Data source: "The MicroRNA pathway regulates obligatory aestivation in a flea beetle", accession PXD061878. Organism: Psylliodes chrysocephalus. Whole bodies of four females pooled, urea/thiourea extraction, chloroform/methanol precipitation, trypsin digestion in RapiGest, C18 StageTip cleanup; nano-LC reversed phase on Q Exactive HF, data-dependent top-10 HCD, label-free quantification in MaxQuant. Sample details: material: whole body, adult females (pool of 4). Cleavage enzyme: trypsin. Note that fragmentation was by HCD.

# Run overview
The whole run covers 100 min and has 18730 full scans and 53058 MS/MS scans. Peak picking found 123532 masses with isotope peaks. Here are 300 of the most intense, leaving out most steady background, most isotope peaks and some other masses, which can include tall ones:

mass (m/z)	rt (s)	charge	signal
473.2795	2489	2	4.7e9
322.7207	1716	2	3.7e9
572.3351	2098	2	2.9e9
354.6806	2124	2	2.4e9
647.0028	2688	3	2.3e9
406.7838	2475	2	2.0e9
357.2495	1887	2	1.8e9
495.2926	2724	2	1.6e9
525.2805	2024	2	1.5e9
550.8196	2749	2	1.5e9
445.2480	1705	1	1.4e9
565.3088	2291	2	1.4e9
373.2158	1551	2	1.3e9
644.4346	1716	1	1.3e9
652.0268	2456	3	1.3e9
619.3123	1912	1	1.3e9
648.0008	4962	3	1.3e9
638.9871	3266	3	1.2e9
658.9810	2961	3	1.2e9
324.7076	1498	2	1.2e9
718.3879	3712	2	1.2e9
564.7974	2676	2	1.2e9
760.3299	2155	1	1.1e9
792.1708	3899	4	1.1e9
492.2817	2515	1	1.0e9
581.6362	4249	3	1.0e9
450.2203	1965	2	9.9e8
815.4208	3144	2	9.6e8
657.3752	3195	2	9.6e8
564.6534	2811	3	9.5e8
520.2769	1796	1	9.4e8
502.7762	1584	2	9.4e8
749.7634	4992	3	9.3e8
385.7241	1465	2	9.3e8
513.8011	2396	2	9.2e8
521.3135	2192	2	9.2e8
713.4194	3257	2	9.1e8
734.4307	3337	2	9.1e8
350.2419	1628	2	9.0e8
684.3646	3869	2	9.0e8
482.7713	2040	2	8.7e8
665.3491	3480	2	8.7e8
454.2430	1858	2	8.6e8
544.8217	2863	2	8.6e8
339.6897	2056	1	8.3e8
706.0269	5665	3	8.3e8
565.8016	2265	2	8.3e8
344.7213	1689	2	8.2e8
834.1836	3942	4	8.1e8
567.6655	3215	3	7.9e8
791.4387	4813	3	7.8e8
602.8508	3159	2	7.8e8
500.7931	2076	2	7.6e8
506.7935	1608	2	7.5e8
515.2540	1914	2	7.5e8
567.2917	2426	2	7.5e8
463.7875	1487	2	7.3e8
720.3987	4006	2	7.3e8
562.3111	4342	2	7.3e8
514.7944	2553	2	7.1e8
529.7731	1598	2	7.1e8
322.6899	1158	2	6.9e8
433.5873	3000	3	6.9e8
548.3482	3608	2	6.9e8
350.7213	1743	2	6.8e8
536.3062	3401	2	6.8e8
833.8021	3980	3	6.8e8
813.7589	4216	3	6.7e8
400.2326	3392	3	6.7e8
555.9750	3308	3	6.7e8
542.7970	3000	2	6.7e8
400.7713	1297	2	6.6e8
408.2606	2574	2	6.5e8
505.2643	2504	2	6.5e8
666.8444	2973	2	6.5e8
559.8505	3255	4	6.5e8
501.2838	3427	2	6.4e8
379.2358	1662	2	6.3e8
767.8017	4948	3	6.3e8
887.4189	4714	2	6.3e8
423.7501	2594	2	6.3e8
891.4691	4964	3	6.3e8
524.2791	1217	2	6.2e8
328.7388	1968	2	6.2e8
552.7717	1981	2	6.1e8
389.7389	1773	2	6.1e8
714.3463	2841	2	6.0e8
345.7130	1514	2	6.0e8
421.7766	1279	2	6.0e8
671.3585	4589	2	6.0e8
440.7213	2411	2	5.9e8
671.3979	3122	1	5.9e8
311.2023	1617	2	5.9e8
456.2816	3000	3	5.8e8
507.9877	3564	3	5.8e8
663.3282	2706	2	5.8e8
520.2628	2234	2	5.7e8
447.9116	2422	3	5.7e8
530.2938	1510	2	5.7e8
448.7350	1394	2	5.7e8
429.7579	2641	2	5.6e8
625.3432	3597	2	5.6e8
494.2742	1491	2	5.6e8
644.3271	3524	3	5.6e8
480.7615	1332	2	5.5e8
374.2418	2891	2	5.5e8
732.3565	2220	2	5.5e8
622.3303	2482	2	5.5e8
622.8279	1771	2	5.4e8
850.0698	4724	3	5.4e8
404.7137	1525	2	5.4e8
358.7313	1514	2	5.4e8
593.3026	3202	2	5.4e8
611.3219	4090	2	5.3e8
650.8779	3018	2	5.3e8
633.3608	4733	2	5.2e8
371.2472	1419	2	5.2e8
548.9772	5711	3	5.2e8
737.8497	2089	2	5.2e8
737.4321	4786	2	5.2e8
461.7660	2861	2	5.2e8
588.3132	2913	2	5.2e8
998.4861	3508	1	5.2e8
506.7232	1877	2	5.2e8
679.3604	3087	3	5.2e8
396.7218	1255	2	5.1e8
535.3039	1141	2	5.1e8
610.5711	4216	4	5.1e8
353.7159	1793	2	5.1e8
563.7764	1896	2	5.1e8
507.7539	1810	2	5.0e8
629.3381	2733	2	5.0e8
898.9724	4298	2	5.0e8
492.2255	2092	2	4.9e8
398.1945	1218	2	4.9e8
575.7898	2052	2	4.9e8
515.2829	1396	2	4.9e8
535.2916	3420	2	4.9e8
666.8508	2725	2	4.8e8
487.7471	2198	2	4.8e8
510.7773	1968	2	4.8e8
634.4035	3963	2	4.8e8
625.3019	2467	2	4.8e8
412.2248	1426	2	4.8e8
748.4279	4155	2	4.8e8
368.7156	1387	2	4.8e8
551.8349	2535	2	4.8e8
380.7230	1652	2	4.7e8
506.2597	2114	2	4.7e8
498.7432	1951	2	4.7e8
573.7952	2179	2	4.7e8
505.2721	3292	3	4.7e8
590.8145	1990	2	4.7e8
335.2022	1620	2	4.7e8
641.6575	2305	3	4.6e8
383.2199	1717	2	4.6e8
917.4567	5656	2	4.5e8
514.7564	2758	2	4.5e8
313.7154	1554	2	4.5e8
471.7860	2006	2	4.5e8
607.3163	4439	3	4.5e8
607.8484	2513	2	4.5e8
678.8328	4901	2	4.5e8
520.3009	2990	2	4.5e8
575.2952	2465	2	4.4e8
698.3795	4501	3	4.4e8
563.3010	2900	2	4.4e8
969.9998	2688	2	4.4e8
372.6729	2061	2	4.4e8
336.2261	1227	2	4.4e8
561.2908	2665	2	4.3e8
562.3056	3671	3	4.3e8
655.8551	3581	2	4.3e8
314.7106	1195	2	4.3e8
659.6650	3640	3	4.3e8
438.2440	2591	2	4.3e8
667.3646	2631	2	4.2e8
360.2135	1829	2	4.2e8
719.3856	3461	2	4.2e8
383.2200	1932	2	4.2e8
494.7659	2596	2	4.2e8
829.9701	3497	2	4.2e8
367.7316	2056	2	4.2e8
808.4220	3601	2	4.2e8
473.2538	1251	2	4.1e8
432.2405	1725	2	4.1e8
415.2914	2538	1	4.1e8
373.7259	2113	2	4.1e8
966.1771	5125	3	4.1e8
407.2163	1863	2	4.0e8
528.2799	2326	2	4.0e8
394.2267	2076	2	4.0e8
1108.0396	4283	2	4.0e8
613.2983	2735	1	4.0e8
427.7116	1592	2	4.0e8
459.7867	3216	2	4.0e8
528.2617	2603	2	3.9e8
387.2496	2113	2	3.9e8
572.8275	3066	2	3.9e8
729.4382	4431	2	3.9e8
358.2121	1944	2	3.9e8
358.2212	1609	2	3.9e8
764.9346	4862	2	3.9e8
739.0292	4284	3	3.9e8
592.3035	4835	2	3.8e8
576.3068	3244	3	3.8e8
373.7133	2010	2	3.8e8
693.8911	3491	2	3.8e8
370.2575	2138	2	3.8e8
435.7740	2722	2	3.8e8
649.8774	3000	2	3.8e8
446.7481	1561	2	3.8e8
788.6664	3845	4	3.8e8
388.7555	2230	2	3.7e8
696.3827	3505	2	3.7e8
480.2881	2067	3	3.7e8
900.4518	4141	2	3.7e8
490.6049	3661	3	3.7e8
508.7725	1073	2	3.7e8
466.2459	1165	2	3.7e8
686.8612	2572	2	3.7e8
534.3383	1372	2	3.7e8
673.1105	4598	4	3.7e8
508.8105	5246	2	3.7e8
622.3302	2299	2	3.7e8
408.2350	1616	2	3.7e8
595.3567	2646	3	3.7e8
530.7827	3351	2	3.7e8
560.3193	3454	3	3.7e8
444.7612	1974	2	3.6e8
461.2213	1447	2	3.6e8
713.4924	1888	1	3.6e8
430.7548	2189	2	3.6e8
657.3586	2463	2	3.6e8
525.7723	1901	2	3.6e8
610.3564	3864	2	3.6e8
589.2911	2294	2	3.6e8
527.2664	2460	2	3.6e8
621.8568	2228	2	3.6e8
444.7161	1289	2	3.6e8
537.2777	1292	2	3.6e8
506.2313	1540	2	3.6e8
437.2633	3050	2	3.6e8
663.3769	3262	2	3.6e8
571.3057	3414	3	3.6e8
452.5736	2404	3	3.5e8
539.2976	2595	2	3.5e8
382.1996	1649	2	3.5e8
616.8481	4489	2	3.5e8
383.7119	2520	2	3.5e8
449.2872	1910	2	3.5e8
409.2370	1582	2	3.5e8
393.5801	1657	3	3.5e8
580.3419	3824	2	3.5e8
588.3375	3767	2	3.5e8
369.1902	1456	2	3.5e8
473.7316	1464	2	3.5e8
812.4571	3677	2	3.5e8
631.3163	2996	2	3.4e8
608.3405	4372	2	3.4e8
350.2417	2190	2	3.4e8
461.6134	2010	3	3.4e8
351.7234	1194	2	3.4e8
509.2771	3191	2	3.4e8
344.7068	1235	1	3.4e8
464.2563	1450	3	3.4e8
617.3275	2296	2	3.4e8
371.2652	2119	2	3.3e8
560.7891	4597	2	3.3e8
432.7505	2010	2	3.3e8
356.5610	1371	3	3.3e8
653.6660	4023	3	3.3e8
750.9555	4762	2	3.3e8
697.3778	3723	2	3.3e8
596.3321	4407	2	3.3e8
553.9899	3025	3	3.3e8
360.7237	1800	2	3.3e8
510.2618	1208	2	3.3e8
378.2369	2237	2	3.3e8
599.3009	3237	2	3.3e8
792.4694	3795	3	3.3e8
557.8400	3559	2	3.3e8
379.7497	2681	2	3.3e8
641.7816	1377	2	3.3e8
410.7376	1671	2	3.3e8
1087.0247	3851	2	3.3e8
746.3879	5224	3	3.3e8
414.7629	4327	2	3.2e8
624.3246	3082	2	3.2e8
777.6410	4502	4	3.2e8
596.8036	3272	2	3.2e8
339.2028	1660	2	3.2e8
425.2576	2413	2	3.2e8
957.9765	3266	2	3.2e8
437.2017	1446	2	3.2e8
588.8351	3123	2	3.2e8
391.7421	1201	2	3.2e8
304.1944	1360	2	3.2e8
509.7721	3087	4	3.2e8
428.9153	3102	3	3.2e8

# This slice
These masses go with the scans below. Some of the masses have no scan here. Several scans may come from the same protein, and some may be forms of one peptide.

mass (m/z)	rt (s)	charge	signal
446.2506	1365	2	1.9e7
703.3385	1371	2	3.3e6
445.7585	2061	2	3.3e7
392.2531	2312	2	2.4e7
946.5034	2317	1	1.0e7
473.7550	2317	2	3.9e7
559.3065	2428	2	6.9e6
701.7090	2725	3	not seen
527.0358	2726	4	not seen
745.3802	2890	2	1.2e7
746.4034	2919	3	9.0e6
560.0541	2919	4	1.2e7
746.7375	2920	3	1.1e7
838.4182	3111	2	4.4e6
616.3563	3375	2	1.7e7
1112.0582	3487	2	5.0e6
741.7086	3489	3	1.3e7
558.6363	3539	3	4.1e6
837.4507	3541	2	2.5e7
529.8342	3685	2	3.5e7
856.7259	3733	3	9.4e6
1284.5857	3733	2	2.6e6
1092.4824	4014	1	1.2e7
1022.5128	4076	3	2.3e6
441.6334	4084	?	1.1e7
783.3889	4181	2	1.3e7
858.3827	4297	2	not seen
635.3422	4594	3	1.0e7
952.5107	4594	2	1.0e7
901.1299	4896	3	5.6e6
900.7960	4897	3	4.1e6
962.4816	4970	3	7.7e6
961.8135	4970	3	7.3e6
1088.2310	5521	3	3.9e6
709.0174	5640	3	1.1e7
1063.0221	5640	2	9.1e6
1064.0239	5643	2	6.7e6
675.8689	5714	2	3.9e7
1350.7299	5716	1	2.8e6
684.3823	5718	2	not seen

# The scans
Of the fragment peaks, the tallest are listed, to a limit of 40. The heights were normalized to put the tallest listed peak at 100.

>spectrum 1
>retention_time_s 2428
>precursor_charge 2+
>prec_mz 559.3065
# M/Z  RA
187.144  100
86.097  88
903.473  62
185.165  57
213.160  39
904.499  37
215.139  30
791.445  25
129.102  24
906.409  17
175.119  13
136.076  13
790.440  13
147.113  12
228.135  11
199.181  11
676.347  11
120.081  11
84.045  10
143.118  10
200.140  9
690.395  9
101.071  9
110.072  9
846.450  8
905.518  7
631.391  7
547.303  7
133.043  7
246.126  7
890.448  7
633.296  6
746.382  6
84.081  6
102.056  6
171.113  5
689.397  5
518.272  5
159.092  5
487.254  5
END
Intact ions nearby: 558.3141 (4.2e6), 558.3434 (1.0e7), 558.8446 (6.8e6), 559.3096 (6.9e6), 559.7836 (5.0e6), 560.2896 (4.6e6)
Ranked matches:
- TLGGLEMQIR (very high)
Protein: Hypoxia up-regulated protein 1 (PSYICH_LOCUS4985, A0A9P0CK86)
Peak annotations:
84.045,E-H2O immonium
86.097,L/I immonium
101.071,Q immonium
102.056,E immonium
143.118,internal-LG-CO
171.113,internal-LG
175.119,y1
187.144,a2
215.139,b2
228.135,internal-LGG
547.303,y4
676.347,y5
846.450,y7
903.473,y8
Likely co-fragmented peptide: VIC(+57.02)IDWNAK, charge 2, m/z 559.79; its peaks: y1 147.113, b2 213.160, y4 518.272, y5 633.296, y6 746.382, y7 906.409

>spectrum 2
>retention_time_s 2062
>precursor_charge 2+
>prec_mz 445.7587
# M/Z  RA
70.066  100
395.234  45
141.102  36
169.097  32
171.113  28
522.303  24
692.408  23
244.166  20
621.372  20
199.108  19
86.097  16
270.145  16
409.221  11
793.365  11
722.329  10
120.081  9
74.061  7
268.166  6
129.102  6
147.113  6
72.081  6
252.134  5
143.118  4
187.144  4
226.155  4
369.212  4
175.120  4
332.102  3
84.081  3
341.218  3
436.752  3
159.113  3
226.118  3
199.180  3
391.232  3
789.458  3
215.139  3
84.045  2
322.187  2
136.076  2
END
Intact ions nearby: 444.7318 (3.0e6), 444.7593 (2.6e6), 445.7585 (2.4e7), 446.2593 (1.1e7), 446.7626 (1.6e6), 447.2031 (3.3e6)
Ranked matches:
- TPAVLSFR (very high)
Protein: Hypoxia up-regulated protein 1 (PSYICH_LOCUS4985, A0A9P0CK86)
Peak annotations:
70.066,P immonium
72.081,V immonium
74.061,a1
86.097,L/I immonium
120.081,F immonium
141.102,internal-PA-CO
169.097,internal-PA
171.113,a2
175.120,y1
199.108,b2
252.134,b3-H2O
268.166,internal-PAV
270.145,b3
322.187,y2
341.218,a4
369.212,b4
395.234,y7²⁺
409.221,y3
436.752,precursor-H2O²⁺
522.303,y4
621.372,y5
692.408,y6
789.458,y7

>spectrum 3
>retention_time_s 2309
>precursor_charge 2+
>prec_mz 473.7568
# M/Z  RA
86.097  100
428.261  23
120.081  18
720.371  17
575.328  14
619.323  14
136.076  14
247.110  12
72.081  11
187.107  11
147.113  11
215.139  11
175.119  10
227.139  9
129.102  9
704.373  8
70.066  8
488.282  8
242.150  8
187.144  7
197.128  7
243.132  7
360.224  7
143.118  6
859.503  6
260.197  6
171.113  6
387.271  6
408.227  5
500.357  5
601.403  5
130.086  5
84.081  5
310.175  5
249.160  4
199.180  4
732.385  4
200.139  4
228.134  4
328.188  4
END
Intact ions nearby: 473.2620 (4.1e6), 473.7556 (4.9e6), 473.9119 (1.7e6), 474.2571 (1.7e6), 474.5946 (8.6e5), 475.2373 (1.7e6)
Ranked matches:
- (+42.01)-ALTMQGGVK (very high)
Protein: NADP-dependent oxidoreductase domain-containing protein (PSYICH_LOCUS2576, A0A9P0G625)
Peak annotations:
72.081,V immonium
84.081,K-NH3 immonium
86.097,L/I immonium
129.102,y1-H2O
130.086,y1-NH3
147.113,y1
187.144,internal-LT-CO
197.128,internal-LT-H2O
215.139,internal-LT
227.139,b2
310.175,b3-H2O
328.188,b3
360.224,y4
408.227,y8-H2O²⁺
488.282,y5
619.323,y6
720.371,y7

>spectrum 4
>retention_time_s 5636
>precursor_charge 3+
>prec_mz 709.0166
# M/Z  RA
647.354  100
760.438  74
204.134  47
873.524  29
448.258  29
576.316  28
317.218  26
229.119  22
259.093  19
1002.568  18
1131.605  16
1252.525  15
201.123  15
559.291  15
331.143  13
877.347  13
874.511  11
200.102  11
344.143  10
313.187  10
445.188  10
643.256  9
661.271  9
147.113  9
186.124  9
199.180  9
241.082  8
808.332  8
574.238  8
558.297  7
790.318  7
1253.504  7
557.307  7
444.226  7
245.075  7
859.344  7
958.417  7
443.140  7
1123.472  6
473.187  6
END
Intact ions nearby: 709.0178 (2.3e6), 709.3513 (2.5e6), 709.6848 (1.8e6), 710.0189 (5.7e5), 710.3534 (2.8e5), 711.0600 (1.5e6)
Ranked matches:
- IDDETSFSVEELIAQMLGK (very high)
Protein: Hypoxia up-regulated protein 1 (PSYICH_LOCUS4985, A0A9P0CK86)
Peak annotations:
147.113,y1
186.124,y2-H2O
200.102,internal-AQ
201.123,a2
204.134,y2
229.119,b2
241.082,internal-EE-H2O
245.075,internal-DE
259.093,internal-EE
313.187,internal-IAQ
317.218,y3
331.143,internal-AQM
344.143,b3
444.226,internal-IAQM
448.258,y4
473.187,b4
557.307,y10-H2O²⁺
559.291,y5-NH3
574.238,b5
576.316,y5
643.256,b6-H2O
647.354,y6
661.271,b6
760.438,y7
790.318,b7-H2O
808.332,b7
873.524,y8
877.347,b8-H2O
1002.568,y9
1123.472,b10
1131.605,y10
1252.525,b11

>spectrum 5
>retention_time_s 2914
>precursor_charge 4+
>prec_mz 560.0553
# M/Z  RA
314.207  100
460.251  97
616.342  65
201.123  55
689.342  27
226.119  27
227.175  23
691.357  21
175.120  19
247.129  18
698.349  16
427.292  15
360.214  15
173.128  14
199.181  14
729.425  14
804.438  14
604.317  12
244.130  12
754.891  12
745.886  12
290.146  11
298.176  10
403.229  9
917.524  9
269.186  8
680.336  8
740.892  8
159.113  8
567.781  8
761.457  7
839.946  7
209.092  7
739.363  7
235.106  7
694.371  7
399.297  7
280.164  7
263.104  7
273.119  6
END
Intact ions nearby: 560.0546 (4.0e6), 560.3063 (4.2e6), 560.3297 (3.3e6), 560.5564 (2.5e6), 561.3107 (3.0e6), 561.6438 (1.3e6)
Ranked matches:
- DKPYVEIHPQSTILGVGIDR (very high)
Protein: Hypoxia up-regulated protein 1 (PSYICH_LOCUS4985, A0A9P0CK86)
Peak annotations:
175.120,y1
199.181,internal-IL-CO
226.119,b2-H2O
227.175,internal-IL
244.130,b2
273.119,y2-NH3
280.164,y5²⁺
290.146,y2
403.229,y3
460.251,y4
616.342,y6
689.342,b12-H2O²⁺
698.349,b12²⁺
729.425,y7
745.886,b13-H2O²⁺
754.891,b13²⁺
839.946,b15²⁺

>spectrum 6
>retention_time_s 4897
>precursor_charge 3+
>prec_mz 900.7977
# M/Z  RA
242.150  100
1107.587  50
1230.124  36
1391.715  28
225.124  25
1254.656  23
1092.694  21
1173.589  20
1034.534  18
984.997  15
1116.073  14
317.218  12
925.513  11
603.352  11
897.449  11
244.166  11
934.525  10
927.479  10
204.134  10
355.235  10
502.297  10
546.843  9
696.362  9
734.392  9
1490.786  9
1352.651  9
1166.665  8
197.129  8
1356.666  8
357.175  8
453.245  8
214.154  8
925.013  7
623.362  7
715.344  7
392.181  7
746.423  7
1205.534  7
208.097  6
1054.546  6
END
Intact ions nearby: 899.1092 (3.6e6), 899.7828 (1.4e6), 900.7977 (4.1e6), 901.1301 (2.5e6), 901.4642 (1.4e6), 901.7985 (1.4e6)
Ranked matches:
- LQLDYVDSYLVHFPIYMTGQLGK (very high)
Protein: NADP-dependent oxidoreductase domain-containing protein (PSYICH_LOCUS2576, A0A9P0G625)
Peak annotations:
204.134,y2
214.154,a2
225.124,b2-NH3
242.150,b2
317.218,y3
355.235,b3
357.175,internal-QLD
392.181,internal-LDY
502.297,y5
603.352,y6
696.362,y12²⁺
734.392,y7
897.449,y8
927.479,y16²⁺
984.997,y17²⁺
1034.534,y18²⁺
1107.587,y10
1116.073,y19²⁺
1173.589,y20²⁺
1230.124,y21²⁺
1254.656,y11
1391.715,y12
1490.786,y13

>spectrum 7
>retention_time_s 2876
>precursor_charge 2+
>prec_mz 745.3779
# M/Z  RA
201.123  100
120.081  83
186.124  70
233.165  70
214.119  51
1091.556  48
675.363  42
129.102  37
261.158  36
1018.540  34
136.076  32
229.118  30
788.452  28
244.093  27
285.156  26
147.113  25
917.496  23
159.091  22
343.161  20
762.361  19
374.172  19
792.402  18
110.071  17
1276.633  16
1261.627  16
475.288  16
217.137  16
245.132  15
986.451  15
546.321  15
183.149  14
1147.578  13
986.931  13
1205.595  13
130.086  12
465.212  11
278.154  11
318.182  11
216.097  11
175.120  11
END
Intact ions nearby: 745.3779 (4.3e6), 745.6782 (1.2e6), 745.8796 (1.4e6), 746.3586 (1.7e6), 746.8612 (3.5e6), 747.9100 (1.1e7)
Ranked matches:
- DINETELEATLNK (high)
Protein: NADP-dependent oxidoreductase domain-containing protein (PSYICH_LOCUS2576, A0A9P0G625)
Peak annotations:
129.102,y1-H2O
130.086,y1-NH3
147.113,y1
201.123,a2
229.118,b2
261.158,y2
343.161,b3
475.288,y4
546.321,y5
675.363,y6
788.452,y7
917.496,y8
1018.540,y9
1147.578,y10
1261.627,y11

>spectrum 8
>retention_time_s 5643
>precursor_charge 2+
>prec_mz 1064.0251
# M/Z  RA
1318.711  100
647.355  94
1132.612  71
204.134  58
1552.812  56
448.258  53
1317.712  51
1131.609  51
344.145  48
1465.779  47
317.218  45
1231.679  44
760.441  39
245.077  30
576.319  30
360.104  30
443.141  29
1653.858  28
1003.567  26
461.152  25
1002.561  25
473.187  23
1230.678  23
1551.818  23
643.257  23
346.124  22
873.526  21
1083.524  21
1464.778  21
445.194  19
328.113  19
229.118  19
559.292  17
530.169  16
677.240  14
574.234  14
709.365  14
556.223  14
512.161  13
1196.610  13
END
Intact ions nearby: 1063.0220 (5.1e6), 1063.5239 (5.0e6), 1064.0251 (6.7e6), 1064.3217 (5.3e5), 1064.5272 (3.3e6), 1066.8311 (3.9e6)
Ranked matches:
- IDDETSFSVEELIAQMLGK selected as M+2 (very high)
Protein: Hypoxia up-regulated protein 1 (PSYICH_LOCUS4985, A0A9P0CK86)
Peak annotations:
204.134,y2
229.118,b2
245.077,internal-DE
317.218,y3
328.113,internal-DET-H2O
344.145,b3
346.124,internal-DET
360.104,internal-DDE
445.194,a4
448.258,y4
461.152,internal-DDET
473.187,b4
556.223,b5-H2O
559.292,y5-NH3
574.234,b5
576.319,y5
643.257,b6-H2O
647.355,y6
760.441,y7
873.526,y8
1002.561,y9
1003.567,y9 13C
1131.609,y10
1132.612,y10 13C
1230.678,y11
1231.679,y11 13C
1317.712,y12
1318.711,y12 13C
1464.778,y13
1465.779,y13 13C
1551.818,y14
1552.812,y14 13C

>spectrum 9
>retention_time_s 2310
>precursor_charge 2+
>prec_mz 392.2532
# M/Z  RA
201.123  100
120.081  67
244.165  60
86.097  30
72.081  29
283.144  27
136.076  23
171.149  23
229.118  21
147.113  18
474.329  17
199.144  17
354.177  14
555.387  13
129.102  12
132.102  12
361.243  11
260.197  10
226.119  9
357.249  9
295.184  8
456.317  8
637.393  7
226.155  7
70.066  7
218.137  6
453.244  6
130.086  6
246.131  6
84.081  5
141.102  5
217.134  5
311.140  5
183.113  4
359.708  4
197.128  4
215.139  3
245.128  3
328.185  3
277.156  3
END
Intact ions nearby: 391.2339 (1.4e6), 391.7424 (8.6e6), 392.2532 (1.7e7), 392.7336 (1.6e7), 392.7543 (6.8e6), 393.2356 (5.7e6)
Ranked matches:
- DIVVIPK (very high)
Protein: NADP-dependent oxidoreductase domain-containing protein (PSYICH_LOCUS2576, A0A9P0G625)
Peak annotations:
70.066,P immonium
72.081,V immonium
84.081,K-NH3 immonium
86.097,L/I immonium
129.102,y1-H2O
130.086,y1-NH3
147.113,y1
171.149,internal-VV-CO
199.144,internal-VV
201.123,a2
226.155,y2-H2O
229.118,b2
244.165,y2
328.185,b3
357.249,y3
456.317,y4
555.387,y5
637.393,b6

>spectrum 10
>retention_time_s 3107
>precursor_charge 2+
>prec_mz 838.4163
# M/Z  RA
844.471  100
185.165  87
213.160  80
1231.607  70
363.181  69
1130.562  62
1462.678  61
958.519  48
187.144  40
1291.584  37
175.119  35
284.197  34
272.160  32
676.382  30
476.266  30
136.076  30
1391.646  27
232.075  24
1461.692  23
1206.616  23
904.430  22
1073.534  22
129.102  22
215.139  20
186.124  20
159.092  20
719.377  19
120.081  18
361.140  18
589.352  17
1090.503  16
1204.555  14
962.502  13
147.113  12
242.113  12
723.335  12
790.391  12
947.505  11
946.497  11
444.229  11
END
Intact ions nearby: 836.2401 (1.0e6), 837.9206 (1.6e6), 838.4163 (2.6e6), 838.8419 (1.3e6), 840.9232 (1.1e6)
Ranked matches:
- TIGISNWNMQQIDR (very high)
Protein: NADP-dependent oxidoreductase domain-containing protein (PSYICH_LOCUS2576, A0A9P0G625)
Peak annotations:
159.092,W immonium
175.119,y1
187.144,a2
215.139,b2
272.160,b3
790.391,y6
904.430,y7
1090.503,y8
1204.555,y9
1291.584,y10
1461.692,y12
Likely co-fragmented peptide: VIAC(+57.02)TGDNPASLIGMR, charge 2, m/z 837.92; its peaks: b2 213.160, b3 284.197, y3 363.181, b4 444.229, y4 476.266, y5 589.352, y6 676.382, y8 844.471, y9 958.519, y11 1130.562, y12 1231.607, y13 1391.646, y14 1462.678

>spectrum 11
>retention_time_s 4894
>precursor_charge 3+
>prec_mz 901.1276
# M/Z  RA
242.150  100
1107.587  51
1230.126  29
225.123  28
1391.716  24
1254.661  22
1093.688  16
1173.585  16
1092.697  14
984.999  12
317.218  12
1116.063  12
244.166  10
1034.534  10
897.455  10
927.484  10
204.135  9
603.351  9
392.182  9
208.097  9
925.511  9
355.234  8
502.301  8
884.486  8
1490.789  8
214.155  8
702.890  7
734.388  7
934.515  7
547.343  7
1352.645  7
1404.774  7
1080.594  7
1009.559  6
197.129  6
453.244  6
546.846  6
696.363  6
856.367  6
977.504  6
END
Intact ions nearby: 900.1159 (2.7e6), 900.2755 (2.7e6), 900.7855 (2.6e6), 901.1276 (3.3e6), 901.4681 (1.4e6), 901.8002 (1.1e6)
Ranked matches:
- LQLDYVDSYLVHFPIYMTGQLGK selected as M+1 (very high)
Protein: NADP-dependent oxidoreductase domain-containing protein (PSYICH_LOCUS2576, A0A9P0G625)
Peak annotations:
204.135,y2
214.155,a2
225.123,b2-NH3
242.150,b2
317.218,y3
355.234,b3
392.182,internal-LDY
502.301,y5
603.351,y6
696.363,y12²⁺
734.388,y7
897.455,y8
927.484,y16²⁺
984.999,y17²⁺
1034.534,y18²⁺
1107.587,y10
1116.063,y19²⁺
1173.585,y20²⁺
1230.126,y21²⁺
1254.661,y11
1391.716,y12
1490.789,y13

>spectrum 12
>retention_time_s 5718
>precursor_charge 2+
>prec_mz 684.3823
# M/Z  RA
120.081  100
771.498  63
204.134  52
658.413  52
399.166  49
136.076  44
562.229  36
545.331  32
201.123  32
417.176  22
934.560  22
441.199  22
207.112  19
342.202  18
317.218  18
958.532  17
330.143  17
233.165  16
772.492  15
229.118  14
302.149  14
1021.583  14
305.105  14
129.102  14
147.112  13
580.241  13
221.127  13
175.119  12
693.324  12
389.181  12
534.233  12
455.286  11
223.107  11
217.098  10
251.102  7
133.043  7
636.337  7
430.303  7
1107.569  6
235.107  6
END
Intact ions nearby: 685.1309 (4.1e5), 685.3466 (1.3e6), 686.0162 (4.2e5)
Ranked matches:
- QAFSYLLDLIGK (very high)
Protein: Hypoxia up-regulated protein 1 (PSYICH_LOCUS4985, A0A9P0CK86)
Peak annotations:
120.081,F immonium
129.102,y1-H2O
136.076,Y immonium
147.112,y1
201.123,internal-LD-CO
204.134,y2
207.112,internal-FS-CO
217.098,internal-FS-H2O
223.107,internal-SY-CO
229.118,internal-LD
235.107,internal-FS
251.102,internal-SY
317.218,y3
330.143,b3-NH3
342.202,internal-LLD
417.176,b4-NH3
430.303,y4
455.286,internal-LLDL
545.331,y5
580.241,b5-NH3
658.413,y6
693.324,b6-NH3
771.498,y7
934.560,y8
1021.583,y9

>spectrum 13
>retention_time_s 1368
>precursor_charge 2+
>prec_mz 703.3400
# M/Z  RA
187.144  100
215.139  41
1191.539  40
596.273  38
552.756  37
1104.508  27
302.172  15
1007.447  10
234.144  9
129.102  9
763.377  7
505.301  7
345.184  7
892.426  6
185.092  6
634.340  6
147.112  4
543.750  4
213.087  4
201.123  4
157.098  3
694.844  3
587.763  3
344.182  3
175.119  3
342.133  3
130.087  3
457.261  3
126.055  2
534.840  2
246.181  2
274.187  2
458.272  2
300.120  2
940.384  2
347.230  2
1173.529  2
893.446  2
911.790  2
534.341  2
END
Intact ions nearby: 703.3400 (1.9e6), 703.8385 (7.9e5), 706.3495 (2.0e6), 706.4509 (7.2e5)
Ranked matches:
- TISPDEEEGTLSK (very high)
Protein: Hypoxia up-regulated protein 1 (PSYICH_LOCUS4985, A0A9P0CK86)
Peak annotations:
129.102,y1-H2O
130.087,y1-NH3
147.112,y1
157.098,internal-SP-CO
185.092,internal-SP
187.144,a2
201.123,internal-IS
213.087,internal-PD
215.139,b2
234.144,y2
300.120,internal-SPD
302.172,b3
342.133,internal-PDE
347.230,y3
505.301,y5
543.750,y10-H2O²⁺
552.756,y10²⁺
587.763,y11-NH3²⁺
596.273,y11²⁺
634.340,y6
763.377,y7
892.426,y8
940.384,b9-H2O
1007.447,y9
1104.508,y10
1173.529,y11-H2O
1191.539,y11

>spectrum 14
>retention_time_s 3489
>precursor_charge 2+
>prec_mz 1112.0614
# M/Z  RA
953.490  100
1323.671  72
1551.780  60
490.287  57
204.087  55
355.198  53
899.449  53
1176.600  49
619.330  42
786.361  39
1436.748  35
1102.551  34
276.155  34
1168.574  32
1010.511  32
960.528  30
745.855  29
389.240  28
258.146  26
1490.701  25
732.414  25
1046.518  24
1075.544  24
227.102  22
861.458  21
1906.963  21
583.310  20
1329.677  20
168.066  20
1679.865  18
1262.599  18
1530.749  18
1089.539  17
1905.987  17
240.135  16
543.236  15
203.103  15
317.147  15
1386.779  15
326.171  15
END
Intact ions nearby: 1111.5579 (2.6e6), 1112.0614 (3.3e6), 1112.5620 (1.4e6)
Ranked matches:
- TTNPEKDIFTDVEIETLEK selected as M+1 (very high)
Protein: Hypoxia up-regulated protein 1 (PSYICH_LOCUS4985, A0A9P0CK86)
Peak annotations:
203.103,b2
227.102,internal-PE
258.146,y2-H2O
276.155,y2
317.147,b3
355.198,internal-PEK
389.240,y3
490.287,y4
543.236,b5
583.310,internal-PEKDI
619.330,y5
732.414,y6
745.855,b13²⁺
786.361,b7
861.458,y7
899.449,b8
953.490,y16²⁺
960.528,y8
1010.511,y17²⁺
1046.518,b9
1075.544,y9
1102.551,precursor-H2O²⁺
1176.600,y10
1262.599,b11
1323.671,y11
1436.748,y12
1490.701,b13
1551.780,y13
1679.865,y14
1905.987,y16

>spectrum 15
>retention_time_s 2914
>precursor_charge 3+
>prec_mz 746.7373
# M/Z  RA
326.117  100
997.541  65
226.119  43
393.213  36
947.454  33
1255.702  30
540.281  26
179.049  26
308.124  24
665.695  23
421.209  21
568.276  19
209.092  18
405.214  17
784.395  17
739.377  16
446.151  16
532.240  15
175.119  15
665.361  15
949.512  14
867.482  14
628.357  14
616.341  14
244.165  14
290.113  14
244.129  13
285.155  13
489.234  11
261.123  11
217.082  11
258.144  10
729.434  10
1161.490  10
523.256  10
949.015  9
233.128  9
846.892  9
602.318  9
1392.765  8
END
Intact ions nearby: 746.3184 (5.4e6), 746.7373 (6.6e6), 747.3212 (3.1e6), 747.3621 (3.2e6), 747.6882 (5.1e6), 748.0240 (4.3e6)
Ranked matches:
- DKPYVEIHPQSTILGVGIDR selected as M+1 (high)
Protein: Hypoxia up-regulated protein 1 (PSYICH_LOCUS4985, A0A9P0CK86)
Peak annotations:
175.119,y1
226.119,b2-H2O
244.129,b2
489.234,internal-PYVE
540.281,b9²⁺
602.318,internal-PYVEI
616.341,y6
628.357,y12²⁺
665.361,y18³⁺
665.695,y18³⁺ 13C
729.434,y7
739.377,internal-PYVEIH
867.482,y16²⁺
949.015,y17²⁺
949.512,y17²⁺ 13C
997.541,y18²⁺
1255.702,y12
1392.765,y13

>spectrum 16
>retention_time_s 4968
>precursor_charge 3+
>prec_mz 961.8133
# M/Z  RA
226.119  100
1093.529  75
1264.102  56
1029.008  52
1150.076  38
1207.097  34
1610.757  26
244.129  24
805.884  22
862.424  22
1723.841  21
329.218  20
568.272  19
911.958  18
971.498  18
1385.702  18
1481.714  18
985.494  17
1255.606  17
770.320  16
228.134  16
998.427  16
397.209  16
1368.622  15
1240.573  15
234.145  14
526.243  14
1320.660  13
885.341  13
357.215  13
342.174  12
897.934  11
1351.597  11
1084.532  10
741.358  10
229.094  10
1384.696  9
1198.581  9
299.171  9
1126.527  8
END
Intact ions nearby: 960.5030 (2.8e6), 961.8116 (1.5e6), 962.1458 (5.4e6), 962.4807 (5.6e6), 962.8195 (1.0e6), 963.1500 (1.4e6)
Ranked matches:
- ATALNNLESFVIEIQNKLDEDEYSK (very high)
Protein: Hypoxia up-regulated protein 1 (PSYICH_LOCUS4985, A0A9P0CK86)
Peak annotations:
226.119,b3-H2O
228.134,internal-LN
229.094,internal-NN
234.145,y2
244.129,b3
299.171,internal-ALN
329.218,a4
357.215,b4
397.209,y3
568.272,b6-NH3
741.358,y12²⁺
770.320,y6
805.884,y13²⁺
862.424,y14²⁺
885.341,y7
911.958,y15²⁺
985.494,y16²⁺
998.427,y8
1029.008,y17²⁺
1084.532,y18-H2O²⁺
1093.529,y18²⁺
1126.527,y9
1150.076,y19²⁺
1198.581,y20-NH3²⁺
1207.097,y20²⁺
1240.573,y10
1255.606,y21-NH3²⁺
1264.102,y21²⁺
1320.660,y22²⁺
1351.597,y11-NH3
1368.622,y11
1385.702,b13-NH3
1481.714,y12
1610.757,y13
1723.841,y14

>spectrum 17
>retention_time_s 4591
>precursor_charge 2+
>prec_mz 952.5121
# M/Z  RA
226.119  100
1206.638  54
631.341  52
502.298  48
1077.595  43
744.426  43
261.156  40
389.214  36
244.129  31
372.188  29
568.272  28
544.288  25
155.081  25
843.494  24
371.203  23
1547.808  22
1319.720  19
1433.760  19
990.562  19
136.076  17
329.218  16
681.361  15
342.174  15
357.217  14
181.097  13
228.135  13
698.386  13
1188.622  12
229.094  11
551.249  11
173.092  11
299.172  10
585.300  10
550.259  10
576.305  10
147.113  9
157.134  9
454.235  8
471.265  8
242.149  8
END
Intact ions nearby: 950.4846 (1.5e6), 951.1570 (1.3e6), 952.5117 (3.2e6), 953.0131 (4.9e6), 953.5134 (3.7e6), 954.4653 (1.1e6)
Against scan 16, the neutral mass is about 979.41 Da lighter. The peaks in common include that scan's b3 and b4. Moved by the same mass: that scan's y11 to 389.214 (y3 here), y12 to 502.298 (y4 here), y13 to 631.341 (y5 here), y14 to 744.426 (y6 here).
Ranked matches:
- ATALNNLESFVIEIQNK (very high)
Protein: Hypoxia up-regulated protein 1 (PSYICH_LOCUS4985, A0A9P0CK86)
Peak annotations:
147.113,y1
155.081,b2-H2O
173.092,b2
226.119,b3-H2O
228.135,internal-LN
229.094,internal-NN
242.149,internal-IQ
244.129,b3
261.156,y2
299.172,internal-ALN
329.218,a4
357.217,b4
371.203,y3-H2O
372.188,y3-NH3
389.214,y3
454.235,b5-NH3
502.298,y4
568.272,b6-NH3
585.300,b6
631.341,y5
681.361,b7-NH3
698.386,b7
744.426,y6
843.494,y7
990.562,y8
1077.595,y9
1188.622,y10-H2O
1206.638,y10
1319.720,y11
1433.760,y12
1547.808,y13

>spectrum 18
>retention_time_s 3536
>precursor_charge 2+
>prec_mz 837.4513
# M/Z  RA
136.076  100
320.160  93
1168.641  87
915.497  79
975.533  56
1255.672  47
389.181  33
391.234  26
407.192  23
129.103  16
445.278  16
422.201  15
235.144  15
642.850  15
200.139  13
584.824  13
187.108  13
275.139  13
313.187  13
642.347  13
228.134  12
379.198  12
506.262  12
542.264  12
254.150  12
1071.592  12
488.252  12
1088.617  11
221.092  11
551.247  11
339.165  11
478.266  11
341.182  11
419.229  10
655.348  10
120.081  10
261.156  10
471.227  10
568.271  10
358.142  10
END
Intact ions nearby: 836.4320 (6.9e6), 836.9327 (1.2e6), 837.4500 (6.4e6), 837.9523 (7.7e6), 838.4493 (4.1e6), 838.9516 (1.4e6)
Ranked matches:
- VGYVSPGVPMEIALNK (high)
Protein: Hypoxia up-regulated protein 1 (PSYICH_LOCUS4985, A0A9P0CK86)
Peak annotations:
129.103,a2
136.076,Y immonium
187.108,internal-VS
200.139,internal-LN-CO
221.092,internal-GY
228.134,internal-LN
254.150,internal-PGV
261.156,y2
320.160,b3
341.182,internal-VSPG
358.142,internal-PME
391.234,a4
407.192,internal-GYVS
419.229,b4
445.278,y4
471.227,internal-PMEI
478.266,a5
488.252,b5-H2O
506.262,b5
542.264,internal-PMEIA
584.824,y11²⁺
655.348,internal-PMEIAL
915.497,y8
1071.592,y10
1168.641,y11
1255.672,y12

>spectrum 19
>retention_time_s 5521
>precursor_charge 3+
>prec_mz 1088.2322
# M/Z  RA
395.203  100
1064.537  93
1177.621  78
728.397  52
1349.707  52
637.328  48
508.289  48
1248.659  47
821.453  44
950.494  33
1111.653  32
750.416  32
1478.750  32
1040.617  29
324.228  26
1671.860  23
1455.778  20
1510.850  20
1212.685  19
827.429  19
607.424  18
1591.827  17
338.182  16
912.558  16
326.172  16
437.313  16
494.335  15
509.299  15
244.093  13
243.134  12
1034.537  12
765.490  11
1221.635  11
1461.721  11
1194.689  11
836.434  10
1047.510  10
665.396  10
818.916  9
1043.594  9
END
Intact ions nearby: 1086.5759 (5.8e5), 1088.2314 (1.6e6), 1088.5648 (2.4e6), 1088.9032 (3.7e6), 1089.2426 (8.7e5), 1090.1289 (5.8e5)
Ranked matches:
- IPIIGLGTFQATNESELETALNEALEIGYR (very high)
Protein: a variant or close relative of NADP-dependent oxidoreductase domain-containing protein (PSYICH_LOCUS2576, A0A9P0G625)
Peak annotations:
243.134,internal-EL
244.093,internal-NE
324.228,b3
338.182,y2
395.203,y3
437.313,b4
494.335,b5
508.289,y4
607.424,b6
637.328,y5
750.416,y6
765.490,b8
821.453,y7
912.558,b9
950.494,y8
1040.617,b10
1047.510,y9-NH3
1064.537,y9
1111.653,b11
1177.621,y10
1194.689,b12-H2O
1248.659,y11
1349.707,y12
1455.778,b14
1461.721,y13-NH3
1478.750,y13
1591.827,y14
1671.860,b16

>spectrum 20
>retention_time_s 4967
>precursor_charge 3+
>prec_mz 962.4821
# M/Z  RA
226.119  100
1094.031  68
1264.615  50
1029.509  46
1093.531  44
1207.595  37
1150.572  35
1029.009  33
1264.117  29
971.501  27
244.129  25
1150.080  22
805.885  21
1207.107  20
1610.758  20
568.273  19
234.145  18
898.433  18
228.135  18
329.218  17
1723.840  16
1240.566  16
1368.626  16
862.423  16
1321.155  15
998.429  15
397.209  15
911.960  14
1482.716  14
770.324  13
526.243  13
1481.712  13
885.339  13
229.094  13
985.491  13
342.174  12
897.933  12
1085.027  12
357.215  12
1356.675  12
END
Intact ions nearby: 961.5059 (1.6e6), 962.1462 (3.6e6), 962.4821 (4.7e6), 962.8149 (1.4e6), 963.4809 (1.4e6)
Ranked matches:
- ATALNNLESFVIEIQNKLDEDEYSK selected as M+2 (moderate)
- ATALNN(+0.98)LESFVIEIQNKLDEDEYSK selected as M+1 (very low)
- ATALN(+0.98)NLESFVIEIQNKLDEDEYSK selected as M+1 (very low)
Protein: Hypoxia up-regulated protein 1 (PSYICH_LOCUS4985, A0A9P0CK86)
Peak annotations (best match):
226.119,b3-H2O
228.135,internal-LN
229.094,internal-NN
234.145,y2
244.129,b3
329.218,a4
357.215,b4
397.209,y3
568.273,b6-NH3
770.324,y6
805.885,y13²⁺
862.423,y14²⁺
885.339,y7
911.960,y15²⁺
985.491,y16²⁺
998.429,y8
1029.009,y17²⁺
1029.509,y17²⁺ 13C
1085.027,y18-NH3²⁺
1093.531,y18²⁺
1094.031,y18²⁺ 13C
1150.080,y19²⁺
1207.107,y20²⁺
1240.566,y10
1264.117,y21²⁺
1264.615,y21²⁺ 13C
1368.626,y11
1481.712,y12
1482.716,y12 13C
1610.758,y13
1723.840,y14

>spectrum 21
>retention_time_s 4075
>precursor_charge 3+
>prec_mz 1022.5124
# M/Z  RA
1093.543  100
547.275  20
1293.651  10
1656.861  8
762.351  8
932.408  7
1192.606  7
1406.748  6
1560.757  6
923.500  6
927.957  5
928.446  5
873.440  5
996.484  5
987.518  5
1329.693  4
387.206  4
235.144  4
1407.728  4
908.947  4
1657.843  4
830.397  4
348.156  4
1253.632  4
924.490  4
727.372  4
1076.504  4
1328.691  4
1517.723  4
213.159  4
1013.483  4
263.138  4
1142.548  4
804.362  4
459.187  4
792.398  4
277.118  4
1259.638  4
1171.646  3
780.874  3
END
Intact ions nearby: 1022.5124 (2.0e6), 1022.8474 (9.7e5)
Ranked matches:
- EFAEAGAQQPIKEC(+57.02)VLTVPGFFNQVER selected as M+1 (high)
Protein: Hypoxia up-regulated protein 1 (PSYICH_LOCUS4985, A0A9P0CK86)
Peak annotations:
213.159,internal-VL
277.118,b2
348.156,b3
459.187,b4-H2O
547.275,y9²⁺
792.398,y6
804.362,b8
927.957,b17-H2O²⁺
928.446,b17-NH3²⁺
932.408,b9
996.484,y8
1076.504,y9-NH3
1093.543,y9
1142.548,b11
1192.606,y10
1253.632,b12-NH3
1293.651,y11
1406.748,y12

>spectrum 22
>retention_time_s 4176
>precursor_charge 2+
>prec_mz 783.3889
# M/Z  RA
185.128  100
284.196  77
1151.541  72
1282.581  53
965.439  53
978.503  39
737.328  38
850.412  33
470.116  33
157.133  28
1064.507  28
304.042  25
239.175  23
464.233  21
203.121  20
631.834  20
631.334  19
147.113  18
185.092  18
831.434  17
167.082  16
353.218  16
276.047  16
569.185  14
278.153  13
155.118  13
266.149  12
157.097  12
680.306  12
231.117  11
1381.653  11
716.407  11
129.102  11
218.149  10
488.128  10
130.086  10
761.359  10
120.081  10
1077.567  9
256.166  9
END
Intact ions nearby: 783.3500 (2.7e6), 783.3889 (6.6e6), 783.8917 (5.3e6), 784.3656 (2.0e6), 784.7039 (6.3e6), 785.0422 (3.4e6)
Ranked matches:
- LAVMSVDLGSEWMK (very high)
Protein: Hypoxia up-regulated protein 1 (PSYICH_LOCUS4985, A0A9P0CK86)
Peak annotations:
129.102,y1-H2O
130.086,y1-NH3
147.113,y1
157.133,a2
185.128,b2
203.121,internal-VM-CO
231.117,internal-VM
278.153,y2
284.196,b3
464.233,y3
680.306,y5
737.328,y6
850.412,y7
965.439,y8
1064.507,y9
1151.541,y10
1282.581,y11
1381.653,y12

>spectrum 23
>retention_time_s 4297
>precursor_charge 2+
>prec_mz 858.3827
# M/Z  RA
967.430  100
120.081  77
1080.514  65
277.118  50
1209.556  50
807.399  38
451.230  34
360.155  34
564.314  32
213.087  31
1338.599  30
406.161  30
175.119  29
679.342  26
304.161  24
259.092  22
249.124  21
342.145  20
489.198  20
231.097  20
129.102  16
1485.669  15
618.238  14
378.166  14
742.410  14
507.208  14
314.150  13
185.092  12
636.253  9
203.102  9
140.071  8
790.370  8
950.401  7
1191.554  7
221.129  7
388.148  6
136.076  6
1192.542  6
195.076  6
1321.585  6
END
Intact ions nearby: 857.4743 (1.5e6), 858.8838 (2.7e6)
Ranked matches:
- ETFEELC(+57.02)QDLFER (very high)
Protein: Hypoxia up-regulated protein 1 (PSYICH_LOCUS4985, A0A9P0CK86)
Peak annotations:
120.081,F immonium
175.119,y1
203.102,a2
213.087,b2-H2O
221.129,internal-TF-CO
231.097,b2
249.124,internal-TF
259.092,internal-EE
277.118,internal-FE
304.161,y2
360.155,b3-H2O
378.166,b3
388.148,internal-FEE-H2O
406.161,internal-FEE
451.230,y3
489.198,b4-H2O
507.208,b4
564.314,y4
618.238,b5-H2O
636.253,b5
679.342,y5
790.370,y6-NH3
807.399,y6
950.401,y7-NH3
967.430,y7
1080.514,y8
1191.554,y9-H2O
1209.556,y9
1338.599,y10
1485.669,y11

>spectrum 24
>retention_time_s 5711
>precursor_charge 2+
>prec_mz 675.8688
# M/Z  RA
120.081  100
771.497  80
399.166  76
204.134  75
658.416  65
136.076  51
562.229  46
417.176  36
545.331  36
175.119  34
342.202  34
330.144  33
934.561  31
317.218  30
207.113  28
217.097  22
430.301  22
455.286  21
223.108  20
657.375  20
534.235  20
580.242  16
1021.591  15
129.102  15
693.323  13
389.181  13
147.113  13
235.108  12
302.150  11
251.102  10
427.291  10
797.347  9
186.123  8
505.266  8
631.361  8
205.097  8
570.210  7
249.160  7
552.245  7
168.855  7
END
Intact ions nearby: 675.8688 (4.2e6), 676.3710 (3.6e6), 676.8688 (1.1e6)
Compared with scan 12, this peptide measures about 17.03 Da lighter. Shared peaks include scan 12's y2, y3, y4, y5, y6, y7, y8 and y9.
Ranked matches:
- (-17.03)-QAFSYLLDLIGK (very high)
Protein: Hypoxia up-regulated protein 1 (PSYICH_LOCUS4985, A0A9P0CK86)
Peak annotations:
120.081,F immonium
129.102,y1-H2O
136.076,Y immonium
147.113,y1
186.123,y2-H2O
204.134,y2
207.113,internal-FS-CO
217.097,internal-FS-H2O
223.108,internal-SY-CO
235.108,internal-FS
251.102,internal-SY
302.150,a3
317.218,y3
330.144,b3
342.202,internal-LLD
389.181,a4
399.166,b4-H2O
417.176,b4
430.301,y4
455.286,internal-LLDL
505.266,internal-YLLD
545.331,y5
552.245,a5
562.229,b5-H2O
580.242,b5
658.416,y6
693.323,b6
771.497,y7
934.561,y8
1021.591,y9

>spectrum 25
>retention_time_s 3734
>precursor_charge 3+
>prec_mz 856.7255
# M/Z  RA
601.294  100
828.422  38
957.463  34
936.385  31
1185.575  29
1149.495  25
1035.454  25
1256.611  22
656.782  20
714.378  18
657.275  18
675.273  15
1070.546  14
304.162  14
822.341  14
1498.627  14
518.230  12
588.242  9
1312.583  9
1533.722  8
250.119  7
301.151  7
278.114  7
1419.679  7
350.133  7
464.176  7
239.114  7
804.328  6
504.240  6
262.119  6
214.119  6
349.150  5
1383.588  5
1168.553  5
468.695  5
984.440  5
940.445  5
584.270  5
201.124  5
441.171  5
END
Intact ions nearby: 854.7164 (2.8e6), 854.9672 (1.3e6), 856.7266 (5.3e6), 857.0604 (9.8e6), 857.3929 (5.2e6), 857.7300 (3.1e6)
Ranked matches:
- HTSDFSFNVNYADLENLPAEER (very high)
Protein: Hypoxia up-regulated protein 1 (PSYICH_LOCUS4985, A0A9P0CK86)
Peak annotations:
214.119,internal-NV
239.114,b2
250.119,internal-NY-CO
262.119,internal-FN
278.114,internal-NY
301.151,y5²⁺
304.162,y2
349.150,internal-SFN
350.133,internal-SDF
441.171,b4
464.176,internal-NYAD
468.695,b8²⁺
504.240,y4
518.230,b9²⁺
584.270,y5-NH3
588.242,b5
601.294,y5
656.782,b11²⁺
675.273,b6
714.378,y6
804.328,b7-H2O
822.341,b7
828.422,y7
936.385,b8
940.445,y8-NH3
957.463,y8
984.440,b17²⁺
1035.454,b9
1070.546,y9
1149.495,b10
1168.553,y10-NH3
1185.575,y10
1256.611,y11
1383.588,b12
1419.679,y12
1498.627,b13
1533.722,y13

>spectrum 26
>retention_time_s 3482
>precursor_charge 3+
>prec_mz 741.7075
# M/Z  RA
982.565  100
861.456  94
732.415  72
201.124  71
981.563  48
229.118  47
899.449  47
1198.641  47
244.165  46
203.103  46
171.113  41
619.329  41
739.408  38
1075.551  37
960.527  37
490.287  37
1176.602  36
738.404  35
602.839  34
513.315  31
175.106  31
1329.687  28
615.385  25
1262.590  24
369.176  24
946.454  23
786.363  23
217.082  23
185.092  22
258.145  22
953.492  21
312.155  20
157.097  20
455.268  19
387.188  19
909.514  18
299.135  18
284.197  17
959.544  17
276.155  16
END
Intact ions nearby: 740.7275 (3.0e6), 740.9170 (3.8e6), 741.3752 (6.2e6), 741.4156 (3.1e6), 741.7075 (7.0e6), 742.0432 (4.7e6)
Ranked matches:
- TTNPEKDIFTDVEIETLEK selected as M+1 (very high)
Protein: Hypoxia up-regulated protein 1 (PSYICH_LOCUS4985, A0A9P0CK86)
Peak annotations:
175.106,a2
185.092,b2-H2O
201.124,internal-DI-CO
203.103,b2
217.082,internal-TD
229.118,internal-DI
258.145,y2-H2O
276.155,y2
299.135,b3-H2O
490.287,y4
619.329,y5
732.415,y6
786.363,b7
861.456,y7
899.449,b8
953.492,y16²⁺
960.527,y8
1075.551,y9
1176.602,y10
1262.590,b11

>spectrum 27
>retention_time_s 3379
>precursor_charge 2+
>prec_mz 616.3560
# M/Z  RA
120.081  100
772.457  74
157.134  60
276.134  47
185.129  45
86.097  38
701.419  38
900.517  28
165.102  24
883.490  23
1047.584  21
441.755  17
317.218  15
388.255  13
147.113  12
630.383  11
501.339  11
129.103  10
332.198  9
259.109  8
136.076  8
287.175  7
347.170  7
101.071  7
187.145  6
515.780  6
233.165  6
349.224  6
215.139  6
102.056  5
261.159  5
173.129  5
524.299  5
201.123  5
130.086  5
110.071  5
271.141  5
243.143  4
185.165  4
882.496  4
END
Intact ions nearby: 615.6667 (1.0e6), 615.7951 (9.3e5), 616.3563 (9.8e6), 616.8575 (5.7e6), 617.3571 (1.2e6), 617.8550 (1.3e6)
Ranked matches:
- ALFQAAELAGLK (very high)
Protein: Hypoxia up-regulated protein 1 (PSYICH_LOCUS4985, A0A9P0CK86)
Peak annotations:
86.097,L/I immonium
101.071,Q immonium
102.056,E immonium
120.081,F immonium
129.103,y1-H2O
130.086,y1-NH3
147.113,y1
157.134,a2
185.129,b2
233.165,internal-LF-CO
261.159,internal-LF
271.141,internal-QAA
276.134,internal-FQ
317.218,y3
332.198,b3
347.170,internal-FQA
388.255,y4
441.755,y9-H2O²⁺
501.339,y5
515.780,y10-NH3²⁺
524.299,y10²⁺
630.383,y6
701.419,y7
772.457,y8
883.490,y9-NH3
900.517,y9
1047.584,y10

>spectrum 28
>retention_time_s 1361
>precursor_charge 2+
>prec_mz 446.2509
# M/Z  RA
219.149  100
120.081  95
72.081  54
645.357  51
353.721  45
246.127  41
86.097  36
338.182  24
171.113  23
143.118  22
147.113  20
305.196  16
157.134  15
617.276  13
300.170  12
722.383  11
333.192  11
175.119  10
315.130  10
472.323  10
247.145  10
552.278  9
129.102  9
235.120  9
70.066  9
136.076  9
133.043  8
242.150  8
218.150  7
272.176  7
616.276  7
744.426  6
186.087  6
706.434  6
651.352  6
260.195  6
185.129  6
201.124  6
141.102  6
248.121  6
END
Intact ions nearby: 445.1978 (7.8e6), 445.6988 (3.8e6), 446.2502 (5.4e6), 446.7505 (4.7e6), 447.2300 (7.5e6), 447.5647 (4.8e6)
Ranked matches:
- FVGQELAK (high)
Protein: Hypoxia up-regulated protein 1 (PSYICH_LOCUS4985, A0A9P0CK86)
Peak annotations:
72.081,V immonium
86.097,L/I immonium
120.081,F immonium
129.102,y1-H2O
147.113,y1
157.134,internal-LA-CO
185.129,internal-LA
186.087,internal-GQ
201.124,y2-NH3
218.150,y2
219.149,a2
247.145,b2
315.130,internal-GQE
645.357,y6
744.426,y7

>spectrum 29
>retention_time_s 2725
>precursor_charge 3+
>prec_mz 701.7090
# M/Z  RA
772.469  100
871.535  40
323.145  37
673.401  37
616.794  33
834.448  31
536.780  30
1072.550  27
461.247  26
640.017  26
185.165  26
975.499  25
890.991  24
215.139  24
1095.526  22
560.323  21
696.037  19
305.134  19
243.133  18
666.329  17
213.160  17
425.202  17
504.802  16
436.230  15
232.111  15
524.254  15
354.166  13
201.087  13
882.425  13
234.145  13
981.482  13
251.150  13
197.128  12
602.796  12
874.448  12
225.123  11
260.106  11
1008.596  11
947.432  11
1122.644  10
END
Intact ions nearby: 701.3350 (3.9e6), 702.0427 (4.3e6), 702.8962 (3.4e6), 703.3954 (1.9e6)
Ranked matches:
- NAHLTMDVVNHVVLVGAGTR (very high)
Protein: Hypoxia up-regulated protein 1 (PSYICH_LOCUS4985, A0A9P0CK86)
Peak annotations:
185.165,internal-VL-CO
197.128,internal-LT-H2O
213.160,internal-VL
215.139,internal-LT
251.150,internal-HL
305.134,b3-H2O
323.145,b3
436.230,b4
461.247,y5
504.802,y10²⁺
616.794,b11²⁺
640.017,y18³⁺
666.329,b12²⁺
673.401,y7
696.037,precursor-NH3³⁺
772.469,y8
834.448,y16²⁺
871.535,y9
890.991,y17²⁺
981.482,b9
1008.596,y10
1095.526,b10
1122.644,y11

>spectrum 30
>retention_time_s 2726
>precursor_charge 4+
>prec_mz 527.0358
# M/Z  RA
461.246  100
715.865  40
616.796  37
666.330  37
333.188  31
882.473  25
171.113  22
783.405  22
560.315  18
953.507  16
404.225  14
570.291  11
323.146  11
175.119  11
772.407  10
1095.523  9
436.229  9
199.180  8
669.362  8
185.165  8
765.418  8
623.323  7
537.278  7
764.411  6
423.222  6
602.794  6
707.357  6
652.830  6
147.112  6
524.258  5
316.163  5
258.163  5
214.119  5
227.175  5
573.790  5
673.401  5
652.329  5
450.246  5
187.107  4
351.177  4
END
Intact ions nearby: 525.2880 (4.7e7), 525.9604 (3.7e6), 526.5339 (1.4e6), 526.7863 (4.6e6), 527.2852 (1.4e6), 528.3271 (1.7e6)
Ranked matches:
- NAHLTMDVVNHVVLVGAGTR selected as M+2 (very high)
Protein: Hypoxia up-regulated protein 1 (PSYICH_LOCUS4985, A0A9P0CK86)
Peak annotations:
175.119,y1
214.119,internal-VN
316.163,y3-NH3
323.146,b3
333.188,y3
351.177,internal-VNH
404.225,y4
436.229,b4
450.246,internal-VVNH
461.246,y5
537.278,b5
560.315,y6
616.796,b11²⁺
666.330,b12²⁺
673.401,y7
707.357,b13-NH3²⁺
715.865,b13²⁺
772.407,b14²⁺
882.473,y17-NH3²⁺
1095.523,b10

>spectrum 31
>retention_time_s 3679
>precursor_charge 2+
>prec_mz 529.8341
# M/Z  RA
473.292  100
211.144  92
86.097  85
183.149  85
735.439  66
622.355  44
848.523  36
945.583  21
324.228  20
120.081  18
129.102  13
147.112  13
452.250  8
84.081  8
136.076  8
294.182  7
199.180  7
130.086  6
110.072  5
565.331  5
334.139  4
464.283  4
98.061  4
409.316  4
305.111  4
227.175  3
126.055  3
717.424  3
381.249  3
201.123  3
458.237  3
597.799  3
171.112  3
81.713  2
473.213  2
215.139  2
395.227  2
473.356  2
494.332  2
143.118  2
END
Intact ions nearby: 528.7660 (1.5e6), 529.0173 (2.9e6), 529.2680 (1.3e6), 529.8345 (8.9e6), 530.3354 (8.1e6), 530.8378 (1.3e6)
Ranked matches:
- IPLIGLGTFK (very high)
Protein: NADP-dependent oxidoreductase domain-containing protein (PSYICH_LOCUS2576, A0A9P0G625)
Peak annotations:
84.081,K-NH3 immonium
86.097,L/I immonium
120.081,F immonium
129.102,y1-H2O
130.086,y1-NH3
143.118,internal-IG-CO
147.112,y1
171.112,internal-IG
183.149,a2
199.180,internal-LI-CO
211.144,b2
227.175,internal-LI
294.182,y2
324.228,b3
381.249,internal-PLIG
395.227,y3
452.250,y4
464.283,y9-H2O²⁺
473.292,y9²⁺
494.332,b5
565.331,y5
622.355,y6
717.424,y7-H2O
735.439,y7
848.523,y8
945.583,y9

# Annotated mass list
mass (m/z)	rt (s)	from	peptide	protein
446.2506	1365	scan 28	FVGQELAK	Hypoxia up-regulated protein 1 (A0A9P0CK86)
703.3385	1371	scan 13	TISPDEEEGTLSK	Hypoxia up-regulated protein 1 (A0A9P0CK86)
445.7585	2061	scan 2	TPAVLSFR	Hypoxia up-regulated protein 1 (A0A9P0CK86)
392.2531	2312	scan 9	DIVVIPK	NADP-dependent oxidoreductase domain-containing protein (A0A9P0G625)
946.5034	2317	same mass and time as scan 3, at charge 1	(+42.01)-ALTMQGGVK	NADP-dependent oxidoreductase domain-containing protein (A0A9P0G625)
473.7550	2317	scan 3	(+42.01)-ALTMQGGVK	NADP-dependent oxidoreductase domain-containing protein (A0A9P0G625)
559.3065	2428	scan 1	TLGGLEMQIR	Hypoxia up-regulated protein 1 (A0A9P0CK86)
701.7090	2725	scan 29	NAHLTMDVVNHVVLVGAGTR	Hypoxia up-regulated protein 1 (A0A9P0CK86)
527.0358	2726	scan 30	NAHLTMDVVNHVVLVGAGTR selected as M+2	Hypoxia up-regulated protein 1 (A0A9P0CK86)
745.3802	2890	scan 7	DINETELEATLNK	NADP-dependent oxidoreductase domain-containing protein (A0A9P0G625)
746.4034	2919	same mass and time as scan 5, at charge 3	DKPYVEIHPQSTILGVGIDR	Hypoxia up-regulated protein 1 (A0A9P0CK86)
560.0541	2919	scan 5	DKPYVEIHPQSTILGVGIDR	Hypoxia up-regulated protein 1 (A0A9P0CK86)
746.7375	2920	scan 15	DKPYVEIHPQSTILGVGIDR selected as M+1	Hypoxia up-regulated protein 1 (A0A9P0CK86)
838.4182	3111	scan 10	TIGISNWNMQQIDR	NADP-dependent oxidoreductase domain-containing protein (A0A9P0G625)
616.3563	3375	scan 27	ALFQAAELAGLK	Hypoxia up-regulated protein 1 (A0A9P0CK86)
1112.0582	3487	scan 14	TTNPEKDIFTDVEIETLEK selected as M+1	Hypoxia up-regulated protein 1 (A0A9P0CK86)
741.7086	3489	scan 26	TTNPEKDIFTDVEIETLEK selected as M+1	Hypoxia up-regulated protein 1 (A0A9P0CK86)
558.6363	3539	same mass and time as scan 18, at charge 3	VGYVSPGVPMEIALNK	Hypoxia up-regulated protein 1 (A0A9P0CK86)
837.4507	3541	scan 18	VGYVSPGVPMEIALNK	Hypoxia up-regulated protein 1 (A0A9P0CK86)
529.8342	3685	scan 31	IPLIGLGTFK	NADP-dependent oxidoreductase domain-containing protein (A0A9P0G625)
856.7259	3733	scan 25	HTSDFSFNVNYADLENLPAEER	Hypoxia up-regulated protein 1 (A0A9P0CK86)
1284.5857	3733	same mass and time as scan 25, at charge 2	HTSDFSFNVNYADLENLPAEER	Hypoxia up-regulated protein 1 (A0A9P0CK86)
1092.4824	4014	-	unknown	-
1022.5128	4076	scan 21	EFAEAGAQQPIKEC(+57.02)VLTVPGFFNQVER selected as M+1	Hypoxia up-regulated protein 1 (A0A9P0CK86)
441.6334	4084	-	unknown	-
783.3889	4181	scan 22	LAVMSVDLGSEWMK	Hypoxia up-regulated protein 1 (A0A9P0CK86)
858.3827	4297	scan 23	ETFEELC(+57.02)QDLFER	Hypoxia up-regulated protein 1 (A0A9P0CK86)
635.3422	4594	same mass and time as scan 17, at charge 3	ATALNNLESFVIEIQNK	Hypoxia up-regulated protein 1 (A0A9P0CK86)
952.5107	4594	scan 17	ATALNNLESFVIEIQNK	Hypoxia up-regulated protein 1 (A0A9P0CK86)
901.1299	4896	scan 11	LQLDYVDSYLVHFPIYMTGQLGK selected as M+1	NADP-dependent oxidoreductase domain-containing protein (A0A9P0G625)
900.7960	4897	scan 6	LQLDYVDSYLVHFPIYMTGQLGK	NADP-dependent oxidoreductase domain-containing protein (A0A9P0G625)
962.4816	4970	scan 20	ATALNNLESFVIEIQNKLDEDEYSK selected as M+2 (uncertain)	Hypoxia up-regulated protein 1 (A0A9P0CK86)
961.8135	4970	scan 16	ATALNNLESFVIEIQNKLDEDEYSK	Hypoxia up-regulated protein 1 (A0A9P0CK86)
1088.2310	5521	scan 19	IPIIGLGTFQATNESELETALNEALEIGYR	a variant or close relative of NADP-dependent oxidoreductase domain-containing protein (A0A9P0G625)
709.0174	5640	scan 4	IDDETSFSVEELIAQMLGK	Hypoxia up-regulated protein 1 (A0A9P0CK86)
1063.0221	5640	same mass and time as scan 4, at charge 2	IDDETSFSVEELIAQMLGK	Hypoxia up-regulated protein 1 (A0A9P0CK86)
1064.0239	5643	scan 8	IDDETSFSVEELIAQMLGK selected as M+2	Hypoxia up-regulated protein 1 (A0A9P0CK86)
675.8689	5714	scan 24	(-17.03)-QAFSYLLDLIGK	Hypoxia up-regulated protein 1 (A0A9P0CK86)
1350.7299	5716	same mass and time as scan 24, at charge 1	(-17.03)-QAFSYLLDLIGK	Hypoxia up-regulated protein 1 (A0A9P0CK86)
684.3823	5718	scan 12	QAFSYLLDLIGK	Hypoxia up-regulated protein 1 (A0A9P0CK86)

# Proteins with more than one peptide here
- Scans 1, 2, 4, 5, 8, 12, 13, 14, 15, 16, 17, 18, 20, 21, 22, 23, 24, 25, 26, 27, 28, 29 and 30: 17 peptides of Hypoxia up-regulated protein 1 (PSYICH_LOCUS4985, A0A9P0CK86). These scans cover residues 23-52, 58-65, 85-96, 128-146, 149-175, 177-188, 242-271, 337-349, 360-379, 390-397, 472-493, 550-562, 683-707 and 791-809 of its 930 residues.
- Scans 3, 6, 7, 9, 10, 11, 19 and 31: 7 peptides of NADP-dependent oxidoreductase domain-containing protein (PSYICH_LOCUS2576, A0A9P0G625) or of its close relatives.